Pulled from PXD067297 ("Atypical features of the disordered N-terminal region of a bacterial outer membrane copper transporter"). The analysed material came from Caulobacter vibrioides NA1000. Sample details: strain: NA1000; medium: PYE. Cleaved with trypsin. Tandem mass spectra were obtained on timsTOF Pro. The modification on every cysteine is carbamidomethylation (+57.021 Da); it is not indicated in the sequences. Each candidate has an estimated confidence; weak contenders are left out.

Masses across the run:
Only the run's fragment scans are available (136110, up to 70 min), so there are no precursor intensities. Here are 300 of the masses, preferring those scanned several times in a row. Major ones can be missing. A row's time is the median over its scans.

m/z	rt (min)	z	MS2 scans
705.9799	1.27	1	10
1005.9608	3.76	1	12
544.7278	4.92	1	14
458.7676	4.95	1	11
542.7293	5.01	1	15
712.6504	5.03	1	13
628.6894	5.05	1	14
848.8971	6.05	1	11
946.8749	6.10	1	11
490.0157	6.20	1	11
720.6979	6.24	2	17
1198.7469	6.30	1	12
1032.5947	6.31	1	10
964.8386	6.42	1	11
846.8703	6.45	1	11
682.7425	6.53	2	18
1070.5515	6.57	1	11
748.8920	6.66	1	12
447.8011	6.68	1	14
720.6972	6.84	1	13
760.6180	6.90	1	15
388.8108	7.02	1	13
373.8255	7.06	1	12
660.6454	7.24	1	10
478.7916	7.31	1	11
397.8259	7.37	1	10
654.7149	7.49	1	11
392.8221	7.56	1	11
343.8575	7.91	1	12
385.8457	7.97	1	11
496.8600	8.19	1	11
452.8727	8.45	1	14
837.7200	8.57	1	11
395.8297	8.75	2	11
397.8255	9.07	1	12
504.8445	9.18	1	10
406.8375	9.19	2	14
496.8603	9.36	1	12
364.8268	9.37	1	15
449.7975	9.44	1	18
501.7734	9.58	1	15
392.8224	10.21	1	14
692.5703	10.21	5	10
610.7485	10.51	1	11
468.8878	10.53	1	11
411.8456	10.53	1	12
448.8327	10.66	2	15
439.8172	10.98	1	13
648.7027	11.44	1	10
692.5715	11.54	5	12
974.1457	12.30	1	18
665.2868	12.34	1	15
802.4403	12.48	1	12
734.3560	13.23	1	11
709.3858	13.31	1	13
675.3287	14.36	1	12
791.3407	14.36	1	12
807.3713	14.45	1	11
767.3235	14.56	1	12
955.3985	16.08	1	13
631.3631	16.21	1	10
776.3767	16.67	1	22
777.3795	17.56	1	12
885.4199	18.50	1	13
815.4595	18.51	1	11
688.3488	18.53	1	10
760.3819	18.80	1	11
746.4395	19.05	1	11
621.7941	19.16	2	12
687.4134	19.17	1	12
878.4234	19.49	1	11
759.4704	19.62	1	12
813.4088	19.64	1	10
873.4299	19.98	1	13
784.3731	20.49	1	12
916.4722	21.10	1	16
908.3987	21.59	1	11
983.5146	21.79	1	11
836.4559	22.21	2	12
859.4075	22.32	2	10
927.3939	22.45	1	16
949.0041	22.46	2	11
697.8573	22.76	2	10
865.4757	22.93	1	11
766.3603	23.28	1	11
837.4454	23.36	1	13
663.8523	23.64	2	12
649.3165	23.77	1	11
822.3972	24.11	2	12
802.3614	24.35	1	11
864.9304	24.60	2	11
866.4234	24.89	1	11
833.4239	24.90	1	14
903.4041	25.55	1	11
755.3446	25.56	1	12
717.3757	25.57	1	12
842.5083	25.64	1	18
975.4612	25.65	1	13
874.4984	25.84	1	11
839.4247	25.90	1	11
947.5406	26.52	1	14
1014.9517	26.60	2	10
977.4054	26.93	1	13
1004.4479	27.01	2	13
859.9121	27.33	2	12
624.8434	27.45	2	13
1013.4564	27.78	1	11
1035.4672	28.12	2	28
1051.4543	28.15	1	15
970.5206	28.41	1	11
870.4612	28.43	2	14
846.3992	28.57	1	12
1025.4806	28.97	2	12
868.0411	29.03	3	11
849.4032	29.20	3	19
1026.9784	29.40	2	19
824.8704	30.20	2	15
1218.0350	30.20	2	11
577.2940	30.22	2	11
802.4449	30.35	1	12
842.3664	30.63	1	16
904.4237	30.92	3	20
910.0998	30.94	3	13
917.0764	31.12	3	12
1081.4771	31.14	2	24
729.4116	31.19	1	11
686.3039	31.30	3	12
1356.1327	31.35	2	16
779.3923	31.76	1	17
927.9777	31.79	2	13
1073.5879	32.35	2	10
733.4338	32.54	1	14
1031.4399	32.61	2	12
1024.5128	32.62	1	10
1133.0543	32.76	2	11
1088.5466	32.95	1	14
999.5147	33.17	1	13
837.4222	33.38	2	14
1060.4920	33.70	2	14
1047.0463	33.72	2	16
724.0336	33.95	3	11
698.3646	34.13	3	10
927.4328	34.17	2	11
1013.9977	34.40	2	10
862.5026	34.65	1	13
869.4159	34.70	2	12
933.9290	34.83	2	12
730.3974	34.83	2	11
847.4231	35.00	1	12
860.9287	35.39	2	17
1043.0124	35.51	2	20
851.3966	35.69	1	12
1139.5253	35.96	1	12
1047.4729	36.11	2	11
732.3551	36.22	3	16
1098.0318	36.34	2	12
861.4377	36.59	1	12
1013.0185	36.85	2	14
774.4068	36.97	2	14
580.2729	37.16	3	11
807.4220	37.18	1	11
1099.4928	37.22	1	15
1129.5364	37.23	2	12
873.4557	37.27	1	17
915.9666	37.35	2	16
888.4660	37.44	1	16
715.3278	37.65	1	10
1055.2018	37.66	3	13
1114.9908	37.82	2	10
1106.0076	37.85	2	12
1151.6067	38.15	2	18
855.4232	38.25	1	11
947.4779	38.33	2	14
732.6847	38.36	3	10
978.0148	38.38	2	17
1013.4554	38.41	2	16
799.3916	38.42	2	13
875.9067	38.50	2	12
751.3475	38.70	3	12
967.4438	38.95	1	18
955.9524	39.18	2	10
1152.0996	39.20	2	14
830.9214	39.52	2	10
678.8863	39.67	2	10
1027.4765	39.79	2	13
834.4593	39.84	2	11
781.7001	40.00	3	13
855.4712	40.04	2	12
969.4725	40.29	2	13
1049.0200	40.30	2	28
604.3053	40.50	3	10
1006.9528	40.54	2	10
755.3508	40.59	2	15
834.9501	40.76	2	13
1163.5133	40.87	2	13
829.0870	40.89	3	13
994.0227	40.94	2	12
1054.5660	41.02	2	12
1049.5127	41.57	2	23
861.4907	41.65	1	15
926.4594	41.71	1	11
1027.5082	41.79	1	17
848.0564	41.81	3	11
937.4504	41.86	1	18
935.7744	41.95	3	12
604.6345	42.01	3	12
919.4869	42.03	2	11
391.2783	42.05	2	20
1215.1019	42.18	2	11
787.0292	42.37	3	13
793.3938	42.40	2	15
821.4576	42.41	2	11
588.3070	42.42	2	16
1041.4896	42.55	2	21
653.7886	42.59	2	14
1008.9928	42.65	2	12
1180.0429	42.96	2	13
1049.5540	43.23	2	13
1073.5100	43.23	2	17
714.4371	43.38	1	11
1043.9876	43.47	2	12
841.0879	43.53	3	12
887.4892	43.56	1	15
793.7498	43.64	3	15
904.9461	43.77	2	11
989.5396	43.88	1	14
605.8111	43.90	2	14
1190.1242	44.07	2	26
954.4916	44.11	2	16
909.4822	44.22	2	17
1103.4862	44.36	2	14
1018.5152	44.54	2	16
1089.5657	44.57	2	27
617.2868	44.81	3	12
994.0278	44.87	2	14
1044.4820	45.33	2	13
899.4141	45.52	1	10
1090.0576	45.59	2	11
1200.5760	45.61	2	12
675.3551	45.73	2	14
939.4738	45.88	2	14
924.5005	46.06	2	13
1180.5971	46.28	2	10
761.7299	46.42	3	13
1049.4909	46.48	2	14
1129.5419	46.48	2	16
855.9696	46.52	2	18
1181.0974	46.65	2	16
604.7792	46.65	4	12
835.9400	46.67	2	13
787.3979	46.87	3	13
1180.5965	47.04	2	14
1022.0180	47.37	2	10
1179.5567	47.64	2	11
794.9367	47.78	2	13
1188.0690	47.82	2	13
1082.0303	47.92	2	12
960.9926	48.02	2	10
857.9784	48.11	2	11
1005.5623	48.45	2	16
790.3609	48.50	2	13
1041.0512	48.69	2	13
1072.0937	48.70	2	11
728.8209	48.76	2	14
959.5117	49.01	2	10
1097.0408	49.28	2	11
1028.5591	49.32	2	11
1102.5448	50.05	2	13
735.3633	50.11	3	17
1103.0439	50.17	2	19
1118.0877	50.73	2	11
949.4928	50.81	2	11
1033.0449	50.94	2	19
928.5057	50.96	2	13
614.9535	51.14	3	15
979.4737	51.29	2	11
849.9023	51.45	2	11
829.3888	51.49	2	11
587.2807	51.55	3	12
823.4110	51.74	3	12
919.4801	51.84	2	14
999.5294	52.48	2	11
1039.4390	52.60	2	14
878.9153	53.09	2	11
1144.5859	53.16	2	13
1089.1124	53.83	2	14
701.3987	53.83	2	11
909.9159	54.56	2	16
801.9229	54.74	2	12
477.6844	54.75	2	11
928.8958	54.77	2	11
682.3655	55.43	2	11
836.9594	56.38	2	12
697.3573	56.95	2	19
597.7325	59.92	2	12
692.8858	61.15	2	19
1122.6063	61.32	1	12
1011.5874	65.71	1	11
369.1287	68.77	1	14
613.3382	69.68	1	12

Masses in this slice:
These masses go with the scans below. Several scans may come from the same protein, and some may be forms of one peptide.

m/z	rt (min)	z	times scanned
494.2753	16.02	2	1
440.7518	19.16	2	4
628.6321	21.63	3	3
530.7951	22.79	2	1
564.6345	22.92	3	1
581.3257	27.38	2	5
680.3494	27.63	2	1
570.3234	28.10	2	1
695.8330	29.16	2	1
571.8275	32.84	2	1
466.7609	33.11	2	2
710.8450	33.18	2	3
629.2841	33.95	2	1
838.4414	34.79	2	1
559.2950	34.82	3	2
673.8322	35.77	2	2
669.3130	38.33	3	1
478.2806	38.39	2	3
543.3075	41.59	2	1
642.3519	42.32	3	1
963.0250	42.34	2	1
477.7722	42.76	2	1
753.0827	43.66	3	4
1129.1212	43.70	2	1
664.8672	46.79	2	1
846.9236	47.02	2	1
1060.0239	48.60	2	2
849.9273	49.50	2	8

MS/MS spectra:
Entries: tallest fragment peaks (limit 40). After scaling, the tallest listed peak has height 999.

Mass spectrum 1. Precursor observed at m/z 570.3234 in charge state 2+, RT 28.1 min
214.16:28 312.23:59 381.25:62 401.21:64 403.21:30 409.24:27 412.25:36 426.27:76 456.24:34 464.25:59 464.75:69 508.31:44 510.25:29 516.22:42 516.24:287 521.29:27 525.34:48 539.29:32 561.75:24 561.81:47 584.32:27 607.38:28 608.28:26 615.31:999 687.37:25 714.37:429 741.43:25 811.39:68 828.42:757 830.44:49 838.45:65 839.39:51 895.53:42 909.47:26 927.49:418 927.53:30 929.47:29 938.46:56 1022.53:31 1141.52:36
Interpreted peaks:
- y3, 401.21
- y4, 516.24
- y5, 615.31
- y6, 714.37
- y7, 828.42
- y8, 927.49
- y8^2+, 464.25
- b3, 312.23
- b4, 426.27
- b5, 525.34
- b8, 895.53
- y7-NH3, 811.39
- y8-H2O, 909.47
- b4-NH3, 409.24
- b5-NH3, 508.31
- b6-NH3, 607.38
- prec-NH3^2+, 561.81
- y8^2+ 13C, 464.75
Putative peptide: VLVNVVDRPE
Confidence: almost certain
Protein: precorrin-2 dehydrogenase (CCNA_00024, A0A0H3C2J6)

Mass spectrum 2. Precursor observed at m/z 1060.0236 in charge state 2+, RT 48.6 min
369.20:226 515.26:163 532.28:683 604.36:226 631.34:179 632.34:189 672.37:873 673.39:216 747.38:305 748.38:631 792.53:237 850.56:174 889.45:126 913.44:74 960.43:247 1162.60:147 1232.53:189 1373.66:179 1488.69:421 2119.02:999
Interpreted peaks:
- y6, 672.37
- y13, 1373.66
- y14, 1488.69
- b5, 532.28
- b6, 631.34
Putative peptide: VVFADVDPDSGLMTPDTLAR
Confidence: about even
Protein: WecE-family cell wall biogenesis enzyme (CCNA_00234, A0A0H3C5G4), if the peptide is right

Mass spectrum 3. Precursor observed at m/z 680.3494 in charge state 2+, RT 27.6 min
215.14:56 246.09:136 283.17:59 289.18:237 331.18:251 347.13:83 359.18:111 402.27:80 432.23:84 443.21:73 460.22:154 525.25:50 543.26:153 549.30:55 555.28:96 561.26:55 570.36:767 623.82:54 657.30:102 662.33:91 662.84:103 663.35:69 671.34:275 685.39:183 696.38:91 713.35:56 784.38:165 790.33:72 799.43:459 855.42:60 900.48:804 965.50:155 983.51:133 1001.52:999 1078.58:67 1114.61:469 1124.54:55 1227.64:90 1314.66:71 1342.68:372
Interpreted peaks:
- y3, 289.18
- y4, 402.27
- y6, 570.36
- y7, 685.39
- y8, 799.43
- y9, 900.48
- y10, 1001.52
- y11, 1114.61
- b3, 246.09
- b4, 359.18
- b5, 460.22
- b6, 561.26
- b8, 790.33
- y10-H2O, 983.51
- y11-NH3^2+, 549.30
- y12-H2O, 1227.64
- b6-H2O, 543.26
- b7-H2O, 657.30
- b12-H2O, 1124.54
- a4, 331.18
- a5, 432.23
- prec-H2O^2+, 671.34
- int. LT, 215.14
Putative peptide: GGMLTTNDPALAAK
Confidence: almost certain
Protein: WecE-family cell wall biogenesis enzyme (CCNA_00234, A0A0H3C5G4)

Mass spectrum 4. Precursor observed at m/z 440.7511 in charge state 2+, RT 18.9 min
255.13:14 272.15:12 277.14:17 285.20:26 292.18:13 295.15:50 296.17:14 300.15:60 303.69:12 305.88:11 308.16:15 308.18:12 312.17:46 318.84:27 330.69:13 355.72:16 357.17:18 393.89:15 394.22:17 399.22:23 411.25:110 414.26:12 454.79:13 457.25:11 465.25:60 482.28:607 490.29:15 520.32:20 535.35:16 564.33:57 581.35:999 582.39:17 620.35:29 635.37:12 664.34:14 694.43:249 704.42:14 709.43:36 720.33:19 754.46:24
Interpreted peaks:
- y2, 312.17
- y3, 411.25
- y4, 482.28
- y5, 581.35
- y6, 694.43
- b3, 300.15
- b4, 399.22
- y2-NH3, 295.15
- y3-NH3, 394.22
- y4-NH3, 465.25
- y5-NH3, 564.33
Putative peptide: DAIVAVHR
Confidence: almost certain
Protein: RimI-like acetyltransferase (CCNA_01681, A0A0H3C8J2)

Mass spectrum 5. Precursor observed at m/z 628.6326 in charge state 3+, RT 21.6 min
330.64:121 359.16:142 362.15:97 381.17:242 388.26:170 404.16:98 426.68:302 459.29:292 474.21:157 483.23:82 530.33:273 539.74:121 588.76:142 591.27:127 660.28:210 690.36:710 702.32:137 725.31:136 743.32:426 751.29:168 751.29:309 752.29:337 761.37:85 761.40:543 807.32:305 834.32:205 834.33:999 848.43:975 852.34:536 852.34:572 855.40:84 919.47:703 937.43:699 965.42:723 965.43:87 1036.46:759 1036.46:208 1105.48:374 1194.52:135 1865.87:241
Interpreted peaks:
- y4, 388.26
- y5, 459.29
- y6, 530.33
- y7, 690.36
- y8, 761.40
- y9, 848.43
- y10, 919.47
- b6, 591.27
- b7, 751.29
- b8, 852.34
- b8^2+, 426.68
- b9, 965.42
- b10, 1036.46
- b12, 1194.52
- b8-H2O, 834.33
- b9-H2O^2+, 474.21
- b11-H2O, 1105.48
- b12-H2O^2+, 588.76
- a9, 937.43
Putative peptide: HTHGTGCTLASACAAGLAK
Confidence: almost certain
Protein: hydroxymethylpyrimidine kinase (CCNA_03331, A0A0H3CC24)

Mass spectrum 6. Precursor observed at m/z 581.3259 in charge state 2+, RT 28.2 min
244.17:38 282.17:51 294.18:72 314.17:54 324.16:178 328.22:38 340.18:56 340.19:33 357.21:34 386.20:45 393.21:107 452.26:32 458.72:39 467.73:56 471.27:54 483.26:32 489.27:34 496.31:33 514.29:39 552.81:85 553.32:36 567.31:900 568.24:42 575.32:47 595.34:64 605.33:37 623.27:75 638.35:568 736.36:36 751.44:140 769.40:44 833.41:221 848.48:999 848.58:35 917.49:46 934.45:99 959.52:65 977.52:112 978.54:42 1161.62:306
Interpreted peaks:
- y2, 244.17
- y5, 567.31
- y6, 638.35
- y7, 751.44
- y8, 848.48
- y9, 977.52
- y9^2+, 489.27
- b3, 314.17
- b6, 595.34
- y4-H2O, 452.26
- y9-H2O, 959.52
- b4-H2O, 393.21
- int. IEP, 340.19
- int. PIAPPE, 605.33
Putative peptide: AIEPIAPPEPK
Confidence: almost certain
Protein: DUF2939 domain-containing protein (CCNA_02608, A0A0H3CA78)

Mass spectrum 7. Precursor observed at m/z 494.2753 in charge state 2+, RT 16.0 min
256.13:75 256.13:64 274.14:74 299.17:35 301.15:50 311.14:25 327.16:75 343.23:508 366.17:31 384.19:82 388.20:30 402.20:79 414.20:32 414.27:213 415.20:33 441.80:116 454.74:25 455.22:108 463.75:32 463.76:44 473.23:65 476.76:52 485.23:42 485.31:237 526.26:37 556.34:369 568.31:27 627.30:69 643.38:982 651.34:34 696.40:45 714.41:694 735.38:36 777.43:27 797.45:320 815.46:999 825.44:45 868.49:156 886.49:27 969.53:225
Interpreted peaks:
- y3, 343.23
- y4, 414.27
- y5, 485.31
- y6, 556.34
- y7, 643.38
- y8, 714.41
- y9, 815.46
- y10, 886.49
- b3, 274.14
- y8-H2O, 696.40
- y9-H2O, 797.45
- y10-H2O, 868.49
- b4-H2O, 327.16
- b5-H2O, 414.20
- b6-H2O, 485.23
- b8-H2O, 627.30
Putative peptide: TATASAAAPVK
Confidence: almost certain
Protein: ferredoxin--NADP(+) reductase (CCNA_03314, A0A0H3CCT2)

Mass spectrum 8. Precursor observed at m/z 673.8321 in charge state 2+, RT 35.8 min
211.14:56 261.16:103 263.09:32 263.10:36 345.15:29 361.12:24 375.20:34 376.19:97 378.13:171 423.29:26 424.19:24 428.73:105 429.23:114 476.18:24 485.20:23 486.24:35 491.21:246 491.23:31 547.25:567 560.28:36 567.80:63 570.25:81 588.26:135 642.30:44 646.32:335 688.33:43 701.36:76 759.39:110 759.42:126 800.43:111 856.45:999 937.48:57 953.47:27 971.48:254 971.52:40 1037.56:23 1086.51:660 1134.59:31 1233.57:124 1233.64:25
Interpreted peaks:
- y3, 375.20
- y5, 547.25
- y6, 646.32
- y7, 759.39
- y8, 856.45
- y8^2+, 428.73
- y9, 971.48
- y9^2+, 486.24
- y10, 1086.51
- y11, 1233.57
- b2, 261.16
- b3, 376.19
- b4, 491.21
- b5, 588.26
- b6, 701.36
- b7, 800.43
- y9-H2O, 953.47
- b5-H2O, 570.25
- int. PL, 211.14
- int. FD, 263.10
- int. FDD, 378.13
- y8^2+ 13C, 429.23
Putative peptide: IFDDPLVGDEAR
Confidence: almost certain
Protein: ferredoxin--NADP(+) reductase (CCNA_03314, A0A0H3CCT2)

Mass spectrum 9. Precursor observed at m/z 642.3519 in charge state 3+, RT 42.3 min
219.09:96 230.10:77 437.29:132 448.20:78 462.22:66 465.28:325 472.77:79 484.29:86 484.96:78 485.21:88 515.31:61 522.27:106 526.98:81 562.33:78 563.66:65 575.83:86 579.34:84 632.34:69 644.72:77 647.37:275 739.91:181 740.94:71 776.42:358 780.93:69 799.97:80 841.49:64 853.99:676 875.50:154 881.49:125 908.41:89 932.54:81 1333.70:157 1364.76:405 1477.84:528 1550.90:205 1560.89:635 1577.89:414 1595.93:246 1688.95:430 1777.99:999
Interpreted peaks:
- y2, 219.09
- y4, 448.20
- b4, 465.28
- b5, 562.33
- b7, 776.42
- b9^2+, 472.77
- b12^2+, 647.37
- b13, 1364.76
- b14, 1477.84
- b16^2+, 853.99
- b17, 1777.99
- b15-H2O, 1560.89
- b15-H2O^2+, 780.93
- b16-H2O, 1688.95
- a4, 437.29
Putative peptide: LITHPVDPALVHALTQAE
Confidence: almost certain
Protein: precorrin-2 dehydrogenase (CCNA_00024, A0A0H3C2J6)

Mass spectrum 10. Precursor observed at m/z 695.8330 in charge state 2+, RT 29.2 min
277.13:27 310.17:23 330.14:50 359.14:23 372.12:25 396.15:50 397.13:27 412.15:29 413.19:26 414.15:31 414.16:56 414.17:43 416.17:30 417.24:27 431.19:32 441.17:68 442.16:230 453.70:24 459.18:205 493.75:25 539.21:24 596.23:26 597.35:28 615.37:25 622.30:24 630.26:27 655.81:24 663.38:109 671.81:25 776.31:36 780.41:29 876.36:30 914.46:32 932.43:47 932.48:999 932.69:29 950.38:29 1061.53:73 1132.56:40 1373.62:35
Interpreted peaks:
- y3, 417.24
- y5, 663.38
- y8, 932.48
- y9, 1061.53
- y10, 1132.56
- b4, 330.14
- b5, 459.18
- y8-H2O, 914.46
- b5-H2O, 441.17
- b5-NH3, 442.16
- b6-NH3, 539.21
- b7-NH3, 596.23
- a5, 431.19
Putative peptide: GSNAEPGDFVIER
Confidence: highly likely
Protein: ferredoxin--NADP(+) reductase (CCNA_03314, A0A0H3CCT2)

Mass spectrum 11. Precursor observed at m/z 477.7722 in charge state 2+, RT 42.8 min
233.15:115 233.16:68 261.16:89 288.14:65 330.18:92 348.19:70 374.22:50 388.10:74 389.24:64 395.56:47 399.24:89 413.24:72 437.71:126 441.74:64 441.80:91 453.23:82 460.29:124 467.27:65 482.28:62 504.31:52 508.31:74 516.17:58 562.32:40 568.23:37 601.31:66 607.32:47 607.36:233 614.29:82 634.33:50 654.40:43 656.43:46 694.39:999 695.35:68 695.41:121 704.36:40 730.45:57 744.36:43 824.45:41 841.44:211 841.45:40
Interpreted peaks:
- y3, 389.24
- y4, 460.29
- y5, 607.36
- y6, 694.39
- y7, 841.45
- b2, 261.16
- b3, 348.19
- b3-H2O, 330.18
- a2, 233.16
Putative peptide: LFSFAITR
Confidence: almost certain
Protein: ferredoxin--NADP(+) reductase (CCNA_03314, A0A0H3CCT2)

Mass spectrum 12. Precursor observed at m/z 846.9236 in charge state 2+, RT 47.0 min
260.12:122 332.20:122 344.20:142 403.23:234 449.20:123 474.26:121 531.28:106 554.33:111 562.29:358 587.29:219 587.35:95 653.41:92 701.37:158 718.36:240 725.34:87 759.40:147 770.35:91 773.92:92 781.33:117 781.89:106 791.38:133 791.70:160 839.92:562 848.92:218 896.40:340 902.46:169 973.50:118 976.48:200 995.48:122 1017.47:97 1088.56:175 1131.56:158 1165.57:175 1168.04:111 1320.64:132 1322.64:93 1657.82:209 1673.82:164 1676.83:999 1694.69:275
Interpreted peaks:
- y3, 403.23
- y5, 587.35
- y7, 759.40
- y10, 1088.56
- y12, 1320.64
- b5, 474.26
- b6-H2O, 587.29
Putative peptide: SATLTMLTDGDAIDLR
Confidence: highly likely
Protein: Cyanophycinase (CCNA_00613, A0A0H3C454)

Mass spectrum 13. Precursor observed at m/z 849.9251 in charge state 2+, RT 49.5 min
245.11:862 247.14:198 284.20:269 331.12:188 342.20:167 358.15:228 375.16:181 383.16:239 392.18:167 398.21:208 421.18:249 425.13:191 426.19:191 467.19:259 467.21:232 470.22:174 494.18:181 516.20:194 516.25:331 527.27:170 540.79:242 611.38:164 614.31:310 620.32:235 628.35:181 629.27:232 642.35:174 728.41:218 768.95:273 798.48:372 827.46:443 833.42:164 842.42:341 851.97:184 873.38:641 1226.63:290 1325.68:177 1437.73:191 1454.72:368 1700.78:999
Interpreted peaks:
- y2, 245.11
- y8, 873.38
- b7, 614.31
- b13, 1226.63
- b14, 1325.68
- b15, 1454.72
- int. GSAD, 331.12
Putative peptide: ALGSADVLVLDGDVEPE
Confidence: more likely than not
Protein: precorrin-2 dehydrogenase (CCNA_00024, A0A0H3C2J6), if the peptide is right

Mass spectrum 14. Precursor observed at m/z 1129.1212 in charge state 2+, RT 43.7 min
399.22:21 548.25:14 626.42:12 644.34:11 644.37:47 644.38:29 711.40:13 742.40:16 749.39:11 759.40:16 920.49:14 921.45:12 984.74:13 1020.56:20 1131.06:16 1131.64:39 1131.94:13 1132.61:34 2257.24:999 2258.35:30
Interpreted peaks:
- y6, 644.38
- y7, 759.40
- b7, 711.40
- b12, 1132.61
- b21^2+, 1020.56
- prec, 2257.24
Putative peptide: IVAQALDHAGGVPAVVDPVMVAK
Confidence: about even
Protein: hydroxymethylpyrimidine kinase (CCNA_03331, A0A0H3CC24), if the peptide is right

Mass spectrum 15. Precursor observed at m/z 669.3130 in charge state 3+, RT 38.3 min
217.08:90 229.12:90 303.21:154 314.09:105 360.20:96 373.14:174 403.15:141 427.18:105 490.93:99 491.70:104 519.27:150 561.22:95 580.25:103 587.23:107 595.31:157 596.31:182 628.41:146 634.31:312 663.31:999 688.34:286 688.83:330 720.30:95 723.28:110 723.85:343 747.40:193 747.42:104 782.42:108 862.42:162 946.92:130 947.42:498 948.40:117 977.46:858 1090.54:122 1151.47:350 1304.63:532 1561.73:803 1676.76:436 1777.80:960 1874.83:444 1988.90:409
Interpreted peaks:
- y2, 303.21
- y5, 634.31
- y6, 747.40
- y7, 862.42
- y8, 977.46
- y9, 1090.54
- y10^2+, 595.31
- y11, 1304.63
- y12^2+, 688.34
- y13^2+, 723.85
- y14, 1561.73
- y15, 1676.76
- y16, 1777.80
- y17^2+, 946.92
- b2, 229.12
- y17-H2O, 1874.83
- b4-H2O, 427.18
- prec-H2O^3+, 663.31
- int. DT, 217.08
- int. DDAA, 373.14
- int. TDDA, 403.15
Putative peptide: LDTDDAADVIDDLDDTKR
Confidence: almost certain
Protein: Magnesium transporter MgtE (CCNA_02256, A0A0H3CA80)

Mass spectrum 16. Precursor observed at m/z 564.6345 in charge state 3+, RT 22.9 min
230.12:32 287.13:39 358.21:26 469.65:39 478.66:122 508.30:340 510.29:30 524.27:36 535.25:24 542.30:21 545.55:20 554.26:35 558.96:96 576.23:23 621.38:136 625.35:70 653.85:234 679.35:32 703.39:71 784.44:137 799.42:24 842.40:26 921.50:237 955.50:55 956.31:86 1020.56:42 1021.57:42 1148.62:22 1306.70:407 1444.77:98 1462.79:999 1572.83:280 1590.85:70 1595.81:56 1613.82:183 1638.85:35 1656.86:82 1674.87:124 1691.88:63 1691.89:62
Interpreted peaks:
- y4, 508.30
- y5, 621.38
- y6, 784.44
- y7, 921.50
- y8, 1020.56
- y9, 1148.62
- y10^2+, 625.35
- y11, 1306.70
- y11^2+, 653.85
- y12^2+, 703.39
- y13, 1462.79
- y14, 1590.85
- b3, 287.13
- y13-H2O, 1444.77
- y14-H2O, 1572.83
- prec-NH3^3+, 558.96
- prec, 1691.89
- y8 13C, 1021.57
Putative peptide: TQGVGTQVHYIPVHR
Confidence: almost certain
Protein: WecE-family cell wall biogenesis enzyme (CCNA_00234, A0A0H3C5G4)

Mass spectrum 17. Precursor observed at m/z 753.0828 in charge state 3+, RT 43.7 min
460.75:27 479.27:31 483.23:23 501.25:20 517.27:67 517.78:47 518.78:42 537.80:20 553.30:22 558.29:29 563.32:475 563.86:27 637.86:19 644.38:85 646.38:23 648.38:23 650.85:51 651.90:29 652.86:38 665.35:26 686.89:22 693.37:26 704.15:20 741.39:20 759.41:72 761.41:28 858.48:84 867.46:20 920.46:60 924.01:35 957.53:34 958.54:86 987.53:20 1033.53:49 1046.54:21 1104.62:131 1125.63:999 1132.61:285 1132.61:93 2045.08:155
Interpreted peaks:
- y6, 644.38
- y7, 759.41
- y8, 858.48
- y9, 957.53
- y9^2+, 479.27
- y11, 1125.63
- y11^2+, 563.32
- y20^2+, 987.53
- y21, 2045.08
- b11, 1033.53
- b11^2+, 517.27
- b12, 1132.61
- b14^2+, 650.85
- y7-H2O, 741.39
- b12-NH3^2+, 558.29
- a12, 1104.62
Putative peptide: IVAQALDHAGGVPAVVDPVMVAK
Confidence: highly likely
Protein: hydroxymethylpyrimidine kinase (CCNA_03331, A0A0H3CC24)

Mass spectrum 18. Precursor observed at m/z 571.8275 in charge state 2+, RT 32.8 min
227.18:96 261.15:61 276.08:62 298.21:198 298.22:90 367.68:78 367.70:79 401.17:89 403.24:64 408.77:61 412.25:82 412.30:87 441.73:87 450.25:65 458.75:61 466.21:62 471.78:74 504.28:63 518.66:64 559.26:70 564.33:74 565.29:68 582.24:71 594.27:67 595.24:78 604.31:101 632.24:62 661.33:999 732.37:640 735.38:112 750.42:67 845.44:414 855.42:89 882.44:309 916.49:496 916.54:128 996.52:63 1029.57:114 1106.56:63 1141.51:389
Interpreted peaks:
- y6, 604.31
- y7, 661.33
- y8, 732.37
- y9, 845.44
- y10, 916.49
- y10^2+, 458.75
- y11, 1029.57
- b2, 227.18
- b3, 298.22
- y4-NH3, 401.17
Putative peptide: ILALAGVSDAGR
Confidence: almost certain
Protein: Magnesium transporter MgtE (CCNA_02256, A0A0H3CA80)

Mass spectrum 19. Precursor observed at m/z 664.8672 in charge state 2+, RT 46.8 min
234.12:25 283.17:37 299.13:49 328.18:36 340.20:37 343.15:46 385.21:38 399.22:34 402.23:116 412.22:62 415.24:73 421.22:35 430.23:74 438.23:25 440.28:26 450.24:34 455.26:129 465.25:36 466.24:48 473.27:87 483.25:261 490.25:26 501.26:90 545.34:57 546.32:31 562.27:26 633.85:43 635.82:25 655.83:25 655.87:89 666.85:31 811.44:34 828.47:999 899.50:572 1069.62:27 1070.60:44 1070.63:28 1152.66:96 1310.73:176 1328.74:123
Interpreted peaks:
- y5, 545.34
- y7, 828.47
- y8, 899.50
- y10, 1069.62
- b5, 430.23
- b6, 501.26
- y7-NH3, 811.44
- y11-H2O, 1152.66
- b4-H2O, 299.13
- b5-H2O, 412.22
- b6-H2O, 483.25
- a6, 473.27
- prec-H2O^2+, 655.87
- prec, 1328.74
Putative peptide: TGTGLAPWLSVAR
Confidence: highly likely
Protein: ferredoxin--NADP(+) reductase (CCNA_03314, A0A0H3CCT2)

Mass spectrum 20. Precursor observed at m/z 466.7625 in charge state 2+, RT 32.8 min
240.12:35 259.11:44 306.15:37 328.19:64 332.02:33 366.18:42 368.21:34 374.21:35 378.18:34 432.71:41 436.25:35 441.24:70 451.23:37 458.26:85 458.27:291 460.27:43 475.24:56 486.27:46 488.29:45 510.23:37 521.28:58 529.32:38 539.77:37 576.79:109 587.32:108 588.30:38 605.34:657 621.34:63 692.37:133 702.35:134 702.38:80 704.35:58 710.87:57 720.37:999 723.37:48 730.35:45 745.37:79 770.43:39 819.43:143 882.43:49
Interpreted peaks:
- y4, 458.27
- y5, 605.34
- y6, 720.37
- y7, 819.43
- b3, 328.19
Putative peptide: LVDFPSVR
Confidence: almost certain
Protein: DUF2939 domain-containing protein (CCNA_02608, A0A0H3CA78)

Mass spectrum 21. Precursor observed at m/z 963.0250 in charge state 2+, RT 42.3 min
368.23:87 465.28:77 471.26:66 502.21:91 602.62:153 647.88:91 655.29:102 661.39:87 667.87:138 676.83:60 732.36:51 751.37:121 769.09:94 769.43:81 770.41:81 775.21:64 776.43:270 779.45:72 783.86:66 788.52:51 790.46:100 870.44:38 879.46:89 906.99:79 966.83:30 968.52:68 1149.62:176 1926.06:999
Interpreted peaks:
- y11, 1149.62
- b4, 465.28
- b6, 661.39
- b7, 776.43
- y7-H2O, 751.37
Putative peptide: LITHPVDPALVHALTQAE
Confidence: about even
Protein: precorrin-2 dehydrogenase (CCNA_00024, A0A0H3C2J6), if the peptide is right

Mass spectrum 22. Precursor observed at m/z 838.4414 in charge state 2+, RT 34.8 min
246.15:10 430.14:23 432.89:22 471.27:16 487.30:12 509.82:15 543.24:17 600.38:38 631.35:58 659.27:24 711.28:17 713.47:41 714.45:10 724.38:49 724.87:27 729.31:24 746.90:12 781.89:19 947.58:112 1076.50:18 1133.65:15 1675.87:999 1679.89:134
Interpreted peaks:
- y2, 246.15
- y4, 487.30
- y5, 600.38
- y6, 713.47
- y8, 947.58
- y9^2+, 509.82
- y10, 1133.65
- y12^2+, 631.35
- y14^2+, 724.38
- y15^2+, 781.89
- b6, 543.24
- b8, 729.31
- b11, 1076.50
- prec, 1675.87
Putative peptide: LDADGADAPHLIQLAR
Confidence: almost certain
Protein: precorrin-2 dehydrogenase (CCNA_00024, A0A0H3C2J6)

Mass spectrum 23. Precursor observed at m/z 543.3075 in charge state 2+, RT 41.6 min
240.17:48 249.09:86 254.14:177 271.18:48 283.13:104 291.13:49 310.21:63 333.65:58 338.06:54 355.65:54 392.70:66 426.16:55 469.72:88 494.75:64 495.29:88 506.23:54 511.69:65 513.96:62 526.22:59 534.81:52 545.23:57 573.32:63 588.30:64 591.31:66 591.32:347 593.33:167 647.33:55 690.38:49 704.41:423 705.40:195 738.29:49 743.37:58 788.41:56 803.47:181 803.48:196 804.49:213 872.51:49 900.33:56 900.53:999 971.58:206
Interpreted peaks:
- y5, 591.32
- y6, 704.41
- y7, 803.48
- y8, 900.53
- y9, 971.58
- b6, 495.29
- y2-NH3, 271.18
- y5-H2O, 573.32
- prec-NH3^2+, 534.81
- int. PVL, 310.21
Putative peptide: GGAPVLATMLR
Confidence: almost certain
Protein: precorrin-2 dehydrogenase (CCNA_00024, A0A0H3C2J6)

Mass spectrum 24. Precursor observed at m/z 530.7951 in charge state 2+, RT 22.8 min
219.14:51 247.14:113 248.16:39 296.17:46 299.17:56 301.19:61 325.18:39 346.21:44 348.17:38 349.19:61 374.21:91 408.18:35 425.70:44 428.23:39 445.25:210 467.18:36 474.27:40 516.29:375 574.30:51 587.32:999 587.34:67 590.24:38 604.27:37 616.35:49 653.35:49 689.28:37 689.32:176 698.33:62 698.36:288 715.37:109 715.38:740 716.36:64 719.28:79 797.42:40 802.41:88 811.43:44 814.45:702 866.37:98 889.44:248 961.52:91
Interpreted peaks:
- y4, 374.21
- y5, 445.25
- y6, 516.29
- y7, 587.32
- y8, 715.38
- y9, 814.45
- y10, 961.52
- b2, 247.14
- b3, 346.21
- b4, 474.27
- b6, 616.35
- y5-NH3, 428.23
- y8-NH3, 698.36
- b9-H2O, 797.42
- int. VQA, 299.17
Putative peptide: VFVQAAAGAAR
Confidence: almost certain
Protein: precorrin-2 dehydrogenase (CCNA_00024, A0A0H3C2J6)

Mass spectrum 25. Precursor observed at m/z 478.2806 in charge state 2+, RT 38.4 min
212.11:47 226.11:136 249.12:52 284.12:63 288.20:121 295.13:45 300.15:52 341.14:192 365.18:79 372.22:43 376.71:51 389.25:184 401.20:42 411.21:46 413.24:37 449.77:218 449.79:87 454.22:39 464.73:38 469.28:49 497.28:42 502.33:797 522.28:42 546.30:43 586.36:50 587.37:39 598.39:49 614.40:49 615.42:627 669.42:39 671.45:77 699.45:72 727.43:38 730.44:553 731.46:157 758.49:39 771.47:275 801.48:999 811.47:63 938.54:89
Interpreted peaks:
- y2, 288.20
- y3, 389.25
- y4, 502.33
- y5, 615.42
- y6, 730.44
- y7, 801.48
- y8^2+, 449.77
- b3, 226.11
- b4, 341.14
- b5, 454.22
- y3-NH3, 372.22
- y5-NH3, 598.39
- prec-H2O^2+, 469.28
- int. PAD, 284.12
- int. ADL, 300.15
- int. ADLL, 413.24
Putative peptide: GPADLLTLR
Confidence: almost certain
Protein: precorrin-2 dehydrogenase (CCNA_00024, A0A0H3C2J6)

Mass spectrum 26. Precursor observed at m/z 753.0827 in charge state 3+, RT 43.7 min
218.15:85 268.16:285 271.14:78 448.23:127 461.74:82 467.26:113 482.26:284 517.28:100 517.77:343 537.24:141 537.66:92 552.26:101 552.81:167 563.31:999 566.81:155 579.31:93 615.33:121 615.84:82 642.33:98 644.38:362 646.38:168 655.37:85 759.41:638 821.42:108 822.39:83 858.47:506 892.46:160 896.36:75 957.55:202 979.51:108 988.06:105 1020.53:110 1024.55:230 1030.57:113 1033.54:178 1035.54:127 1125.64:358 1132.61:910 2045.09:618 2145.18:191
The same precursor as scan 17 and at about the same time. Recurring here: that scan's b12, y6, y7, y8, y9, y11, y11^2+ and y21.
Interpreted peaks:
- y2, 218.15
- y6, 644.38
- y7, 759.41
- y8, 858.47
- y9, 957.55
- y11, 1125.64
- y11^2+, 563.31
- y21, 2045.09
- b11, 1033.54
- b11^2+, 517.28
- b12, 1132.61
- b12^2+, 566.81
- b13^2+, 615.33
- b21^2+, 1020.53
- b14-NH3^2+, 642.33
- int. AQA, 271.14
- int. PAVVD, 482.26
- int. PAVVDP, 579.31
Putative peptide: IVAQALDHAGGVPAVVDPVMVAK
Confidence: highly likely
Protein: hydroxymethylpyrimidine kinase (CCNA_03331, A0A0H3CC24)

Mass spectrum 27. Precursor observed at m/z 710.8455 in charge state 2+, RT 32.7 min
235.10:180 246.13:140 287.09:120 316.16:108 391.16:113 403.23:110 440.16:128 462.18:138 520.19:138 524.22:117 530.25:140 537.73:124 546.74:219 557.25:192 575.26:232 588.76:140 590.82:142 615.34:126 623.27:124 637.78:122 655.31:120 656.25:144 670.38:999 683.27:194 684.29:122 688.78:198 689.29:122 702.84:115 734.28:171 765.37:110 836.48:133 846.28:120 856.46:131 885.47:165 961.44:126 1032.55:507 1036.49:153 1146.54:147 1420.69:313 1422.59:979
Interpreted peaks:
- y3, 403.23
- y6, 670.38
- y8, 885.47
- y9, 1032.55
- b6-NH3, 734.28
- a2, 246.13
- prec, 1420.69
Putative peptide: LCDFNTPAVIDR
Confidence: highly likely
Protein: precorrin-2 dehydrogenase (CCNA_00024, A0A0H3C2J6)

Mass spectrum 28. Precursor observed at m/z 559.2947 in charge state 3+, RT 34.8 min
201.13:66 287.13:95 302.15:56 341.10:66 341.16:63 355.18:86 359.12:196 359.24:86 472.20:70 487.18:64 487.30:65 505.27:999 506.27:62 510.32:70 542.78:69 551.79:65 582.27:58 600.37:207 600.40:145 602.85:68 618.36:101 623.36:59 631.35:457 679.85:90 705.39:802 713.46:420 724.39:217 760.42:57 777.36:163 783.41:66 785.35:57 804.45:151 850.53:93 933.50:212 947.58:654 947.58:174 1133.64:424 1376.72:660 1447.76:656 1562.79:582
Same neutral mass as scan 22, in a different charge state and at about the same time. Recurring here: scan 22's y4, y5, y6, y8, y10, y12^2+ and y14^2+.
Interpreted peaks:
- y3, 359.24
- y4, 487.30
- y5, 600.37
- y6, 713.46
- y7, 850.53
- y8, 947.58
- y10, 1133.64
- y11^2+, 602.85
- y12^2+, 631.35
- y13, 1376.72
- y14, 1447.76
- y14^2+, 724.39
- y15, 1562.79
- b5, 472.20
- y13-H2O^2+, 679.85
- int. DADG, 359.12
Putative peptide: LDADGADAPHLIQLAR
Confidence: almost certain
Protein: precorrin-2 dehydrogenase (CCNA_00024, A0A0H3C2J6)
Likely also present: GEEVSIPGFGK, 2+, precursor 560.29. Ions: y5 505.27, y6 618.36, y7 705.39, y8 804.45, y9 933.50

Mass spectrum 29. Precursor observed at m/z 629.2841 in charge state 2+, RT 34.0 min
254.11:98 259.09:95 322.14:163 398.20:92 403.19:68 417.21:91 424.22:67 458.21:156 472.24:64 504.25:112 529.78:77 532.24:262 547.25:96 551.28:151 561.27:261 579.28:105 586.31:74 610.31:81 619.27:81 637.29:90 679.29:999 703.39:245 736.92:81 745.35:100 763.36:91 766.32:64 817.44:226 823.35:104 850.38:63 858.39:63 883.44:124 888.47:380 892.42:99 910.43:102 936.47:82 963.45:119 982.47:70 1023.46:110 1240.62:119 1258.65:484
Interpreted peaks:
- y6, 679.29
- y7, 766.32
- y8, 823.35
- y10, 1023.46
- b3, 322.14
- b6, 579.28
- b8, 763.36
- b9, 910.43
- y2-H2O, 259.09
- b4-H2O, 417.21
- b6-H2O, 561.27
- b8-H2O, 745.35
- b9-H2O, 892.42
- b10-H2O, 963.45
- a6, 551.28
- int. PSFAE, 532.24
Putative peptide: AYSIGSPSFAEE
Confidence: almost certain
Protein: ferredoxin--NADP(+) reductase (CCNA_03314, A0A0H3CCT2)

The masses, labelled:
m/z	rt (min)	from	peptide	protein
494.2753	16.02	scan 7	TATASAAAPVK	ferredoxin--NADP(+) reductase (A0A0H3CCT2)
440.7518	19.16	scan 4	DAIVAVHR	RimI-like acetyltransferase (A0A0H3C8J2)
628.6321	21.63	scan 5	HTHGTGCTLASACAAGLAK	hydroxymethylpyrimidine kinase (A0A0H3CC24)
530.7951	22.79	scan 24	VFVQAAAGAAR	precorrin-2 dehydrogenase (A0A0H3C2J6)
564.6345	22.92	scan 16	TQGVGTQVHYIPVHR	WecE-family cell wall biogenesis enzyme (A0A0H3C5G4)
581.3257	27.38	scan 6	AIEPIAPPEPK	DUF2939 domain-containing protein (A0A0H3CA78)
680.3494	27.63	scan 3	GGMLTTNDPALAAK	WecE-family cell wall biogenesis enzyme (A0A0H3C5G4)
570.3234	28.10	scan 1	VLVNVVDRPE	precorrin-2 dehydrogenase (A0A0H3C2J6)
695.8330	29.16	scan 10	GSNAEPGDFVIER	ferredoxin--NADP(+) reductase (A0A0H3CCT2)
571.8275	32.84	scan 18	ILALAGVSDAGR	Magnesium transporter MgtE (A0A0H3CA80)
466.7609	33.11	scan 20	LVDFPSVR	DUF2939 domain-containing protein (A0A0H3CA78)
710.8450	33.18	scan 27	LCDFNTPAVIDR	precorrin-2 dehydrogenase (A0A0H3C2J6)
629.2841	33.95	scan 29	AYSIGSPSFAEE	ferredoxin--NADP(+) reductase (A0A0H3CCT2)
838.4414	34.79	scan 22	LDADGADAPHLIQLAR	precorrin-2 dehydrogenase (A0A0H3C2J6)
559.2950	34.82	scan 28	LDADGADAPHLIQLAR	precorrin-2 dehydrogenase (A0A0H3C2J6)
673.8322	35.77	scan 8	IFDDPLVGDEAR	ferredoxin--NADP(+) reductase (A0A0H3CCT2)
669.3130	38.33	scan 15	LDTDDAADVIDDLDDTKR	Magnesium transporter MgtE (A0A0H3CA80)
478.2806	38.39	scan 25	GPADLLTLR	precorrin-2 dehydrogenase (A0A0H3C2J6)
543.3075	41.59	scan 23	GGAPVLATMLR	precorrin-2 dehydrogenase (A0A0H3C2J6)
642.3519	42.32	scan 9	LITHPVDPALVHALTQAE	precorrin-2 dehydrogenase (A0A0H3C2J6)
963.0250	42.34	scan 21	LITHPVDPALVHALTQAE (uncertain)	precorrin-2 dehydrogenase (A0A0H3C2J6), if the peptide is right
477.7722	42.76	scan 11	LFSFAITR	ferredoxin--NADP(+) reductase (A0A0H3CCT2)
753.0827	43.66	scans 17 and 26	IVAQALDHAGGVPAVVDPVMVAK	hydroxymethylpyrimidine kinase (A0A0H3CC24)
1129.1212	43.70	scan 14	IVAQALDHAGGVPAVVDPVMVAK (uncertain)	hydroxymethylpyrimidine kinase (A0A0H3CC24), if the peptide is right
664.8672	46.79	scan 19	TGTGLAPWLSVAR	ferredoxin--NADP(+) reductase (A0A0H3CCT2)
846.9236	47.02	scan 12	SATLTMLTDGDAIDLR	Cyanophycinase (A0A0H3C454)
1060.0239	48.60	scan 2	VVFADVDPDSGLMTPDTLAR (uncertain)	WecE-family cell wall biogenesis enzyme (A0A0H3C5G4), if the peptide is right
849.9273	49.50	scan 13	ALGSADVLVLDGDVEPE (uncertain)	precorrin-2 dehydrogenase (A0A0H3C2J6), if the peptide is right

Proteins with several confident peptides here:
- Scans 1, 9, 22, 23, 24, 25, 27 and 28: 7 peptides of precorrin-2 dehydrogenase (CCNA_00024, A0A0H3C2J6). These scans cover residues 66-76, 80-101, 112-122, 206-214, 246-261 and 269-286 of its 296 residues. Scans 13 and 21 may belong here too.
- Scans 3 and 16: 2 peptides of WecE-family cell wall biogenesis enzyme (CCNA_00234, A0A0H3C5G4). These scans cover residues 201-214 and 323-337 of its 386 residues. Scan 2 may belong here too.
- Scans 5, 17 and 26: 2 peptides of hydroxymethylpyrimidine kinase (CCNA_03331, A0A0H3CC24). These scans cover residues 92-114 and 209-227 of its 267 residues. Scan 14 may belong here too.
- Scans 6 and 20: 2 peptides of DUF2939 domain-containing protein (CCNA_02608, A0A0H3CA78). These scans cover residues 48-55 and 87-97 of its 192 residues.
- Scans 7, 8, 10, 11, 19 and 29: 6 peptides of ferredoxin--NADP(+) reductase (CCNA_03314, A0A0H3CCT2). These scans cover residues 37-47, 66-73, 104-115, 167-179, 212-223 and 294-306 of its 310 residues.
- Scans 15 and 18: 2 peptides of Magnesium transporter MgtE (CCNA_02256, A0A0H3CA80). These scans cover residues 130-147 and 299-310 of its 489 residues.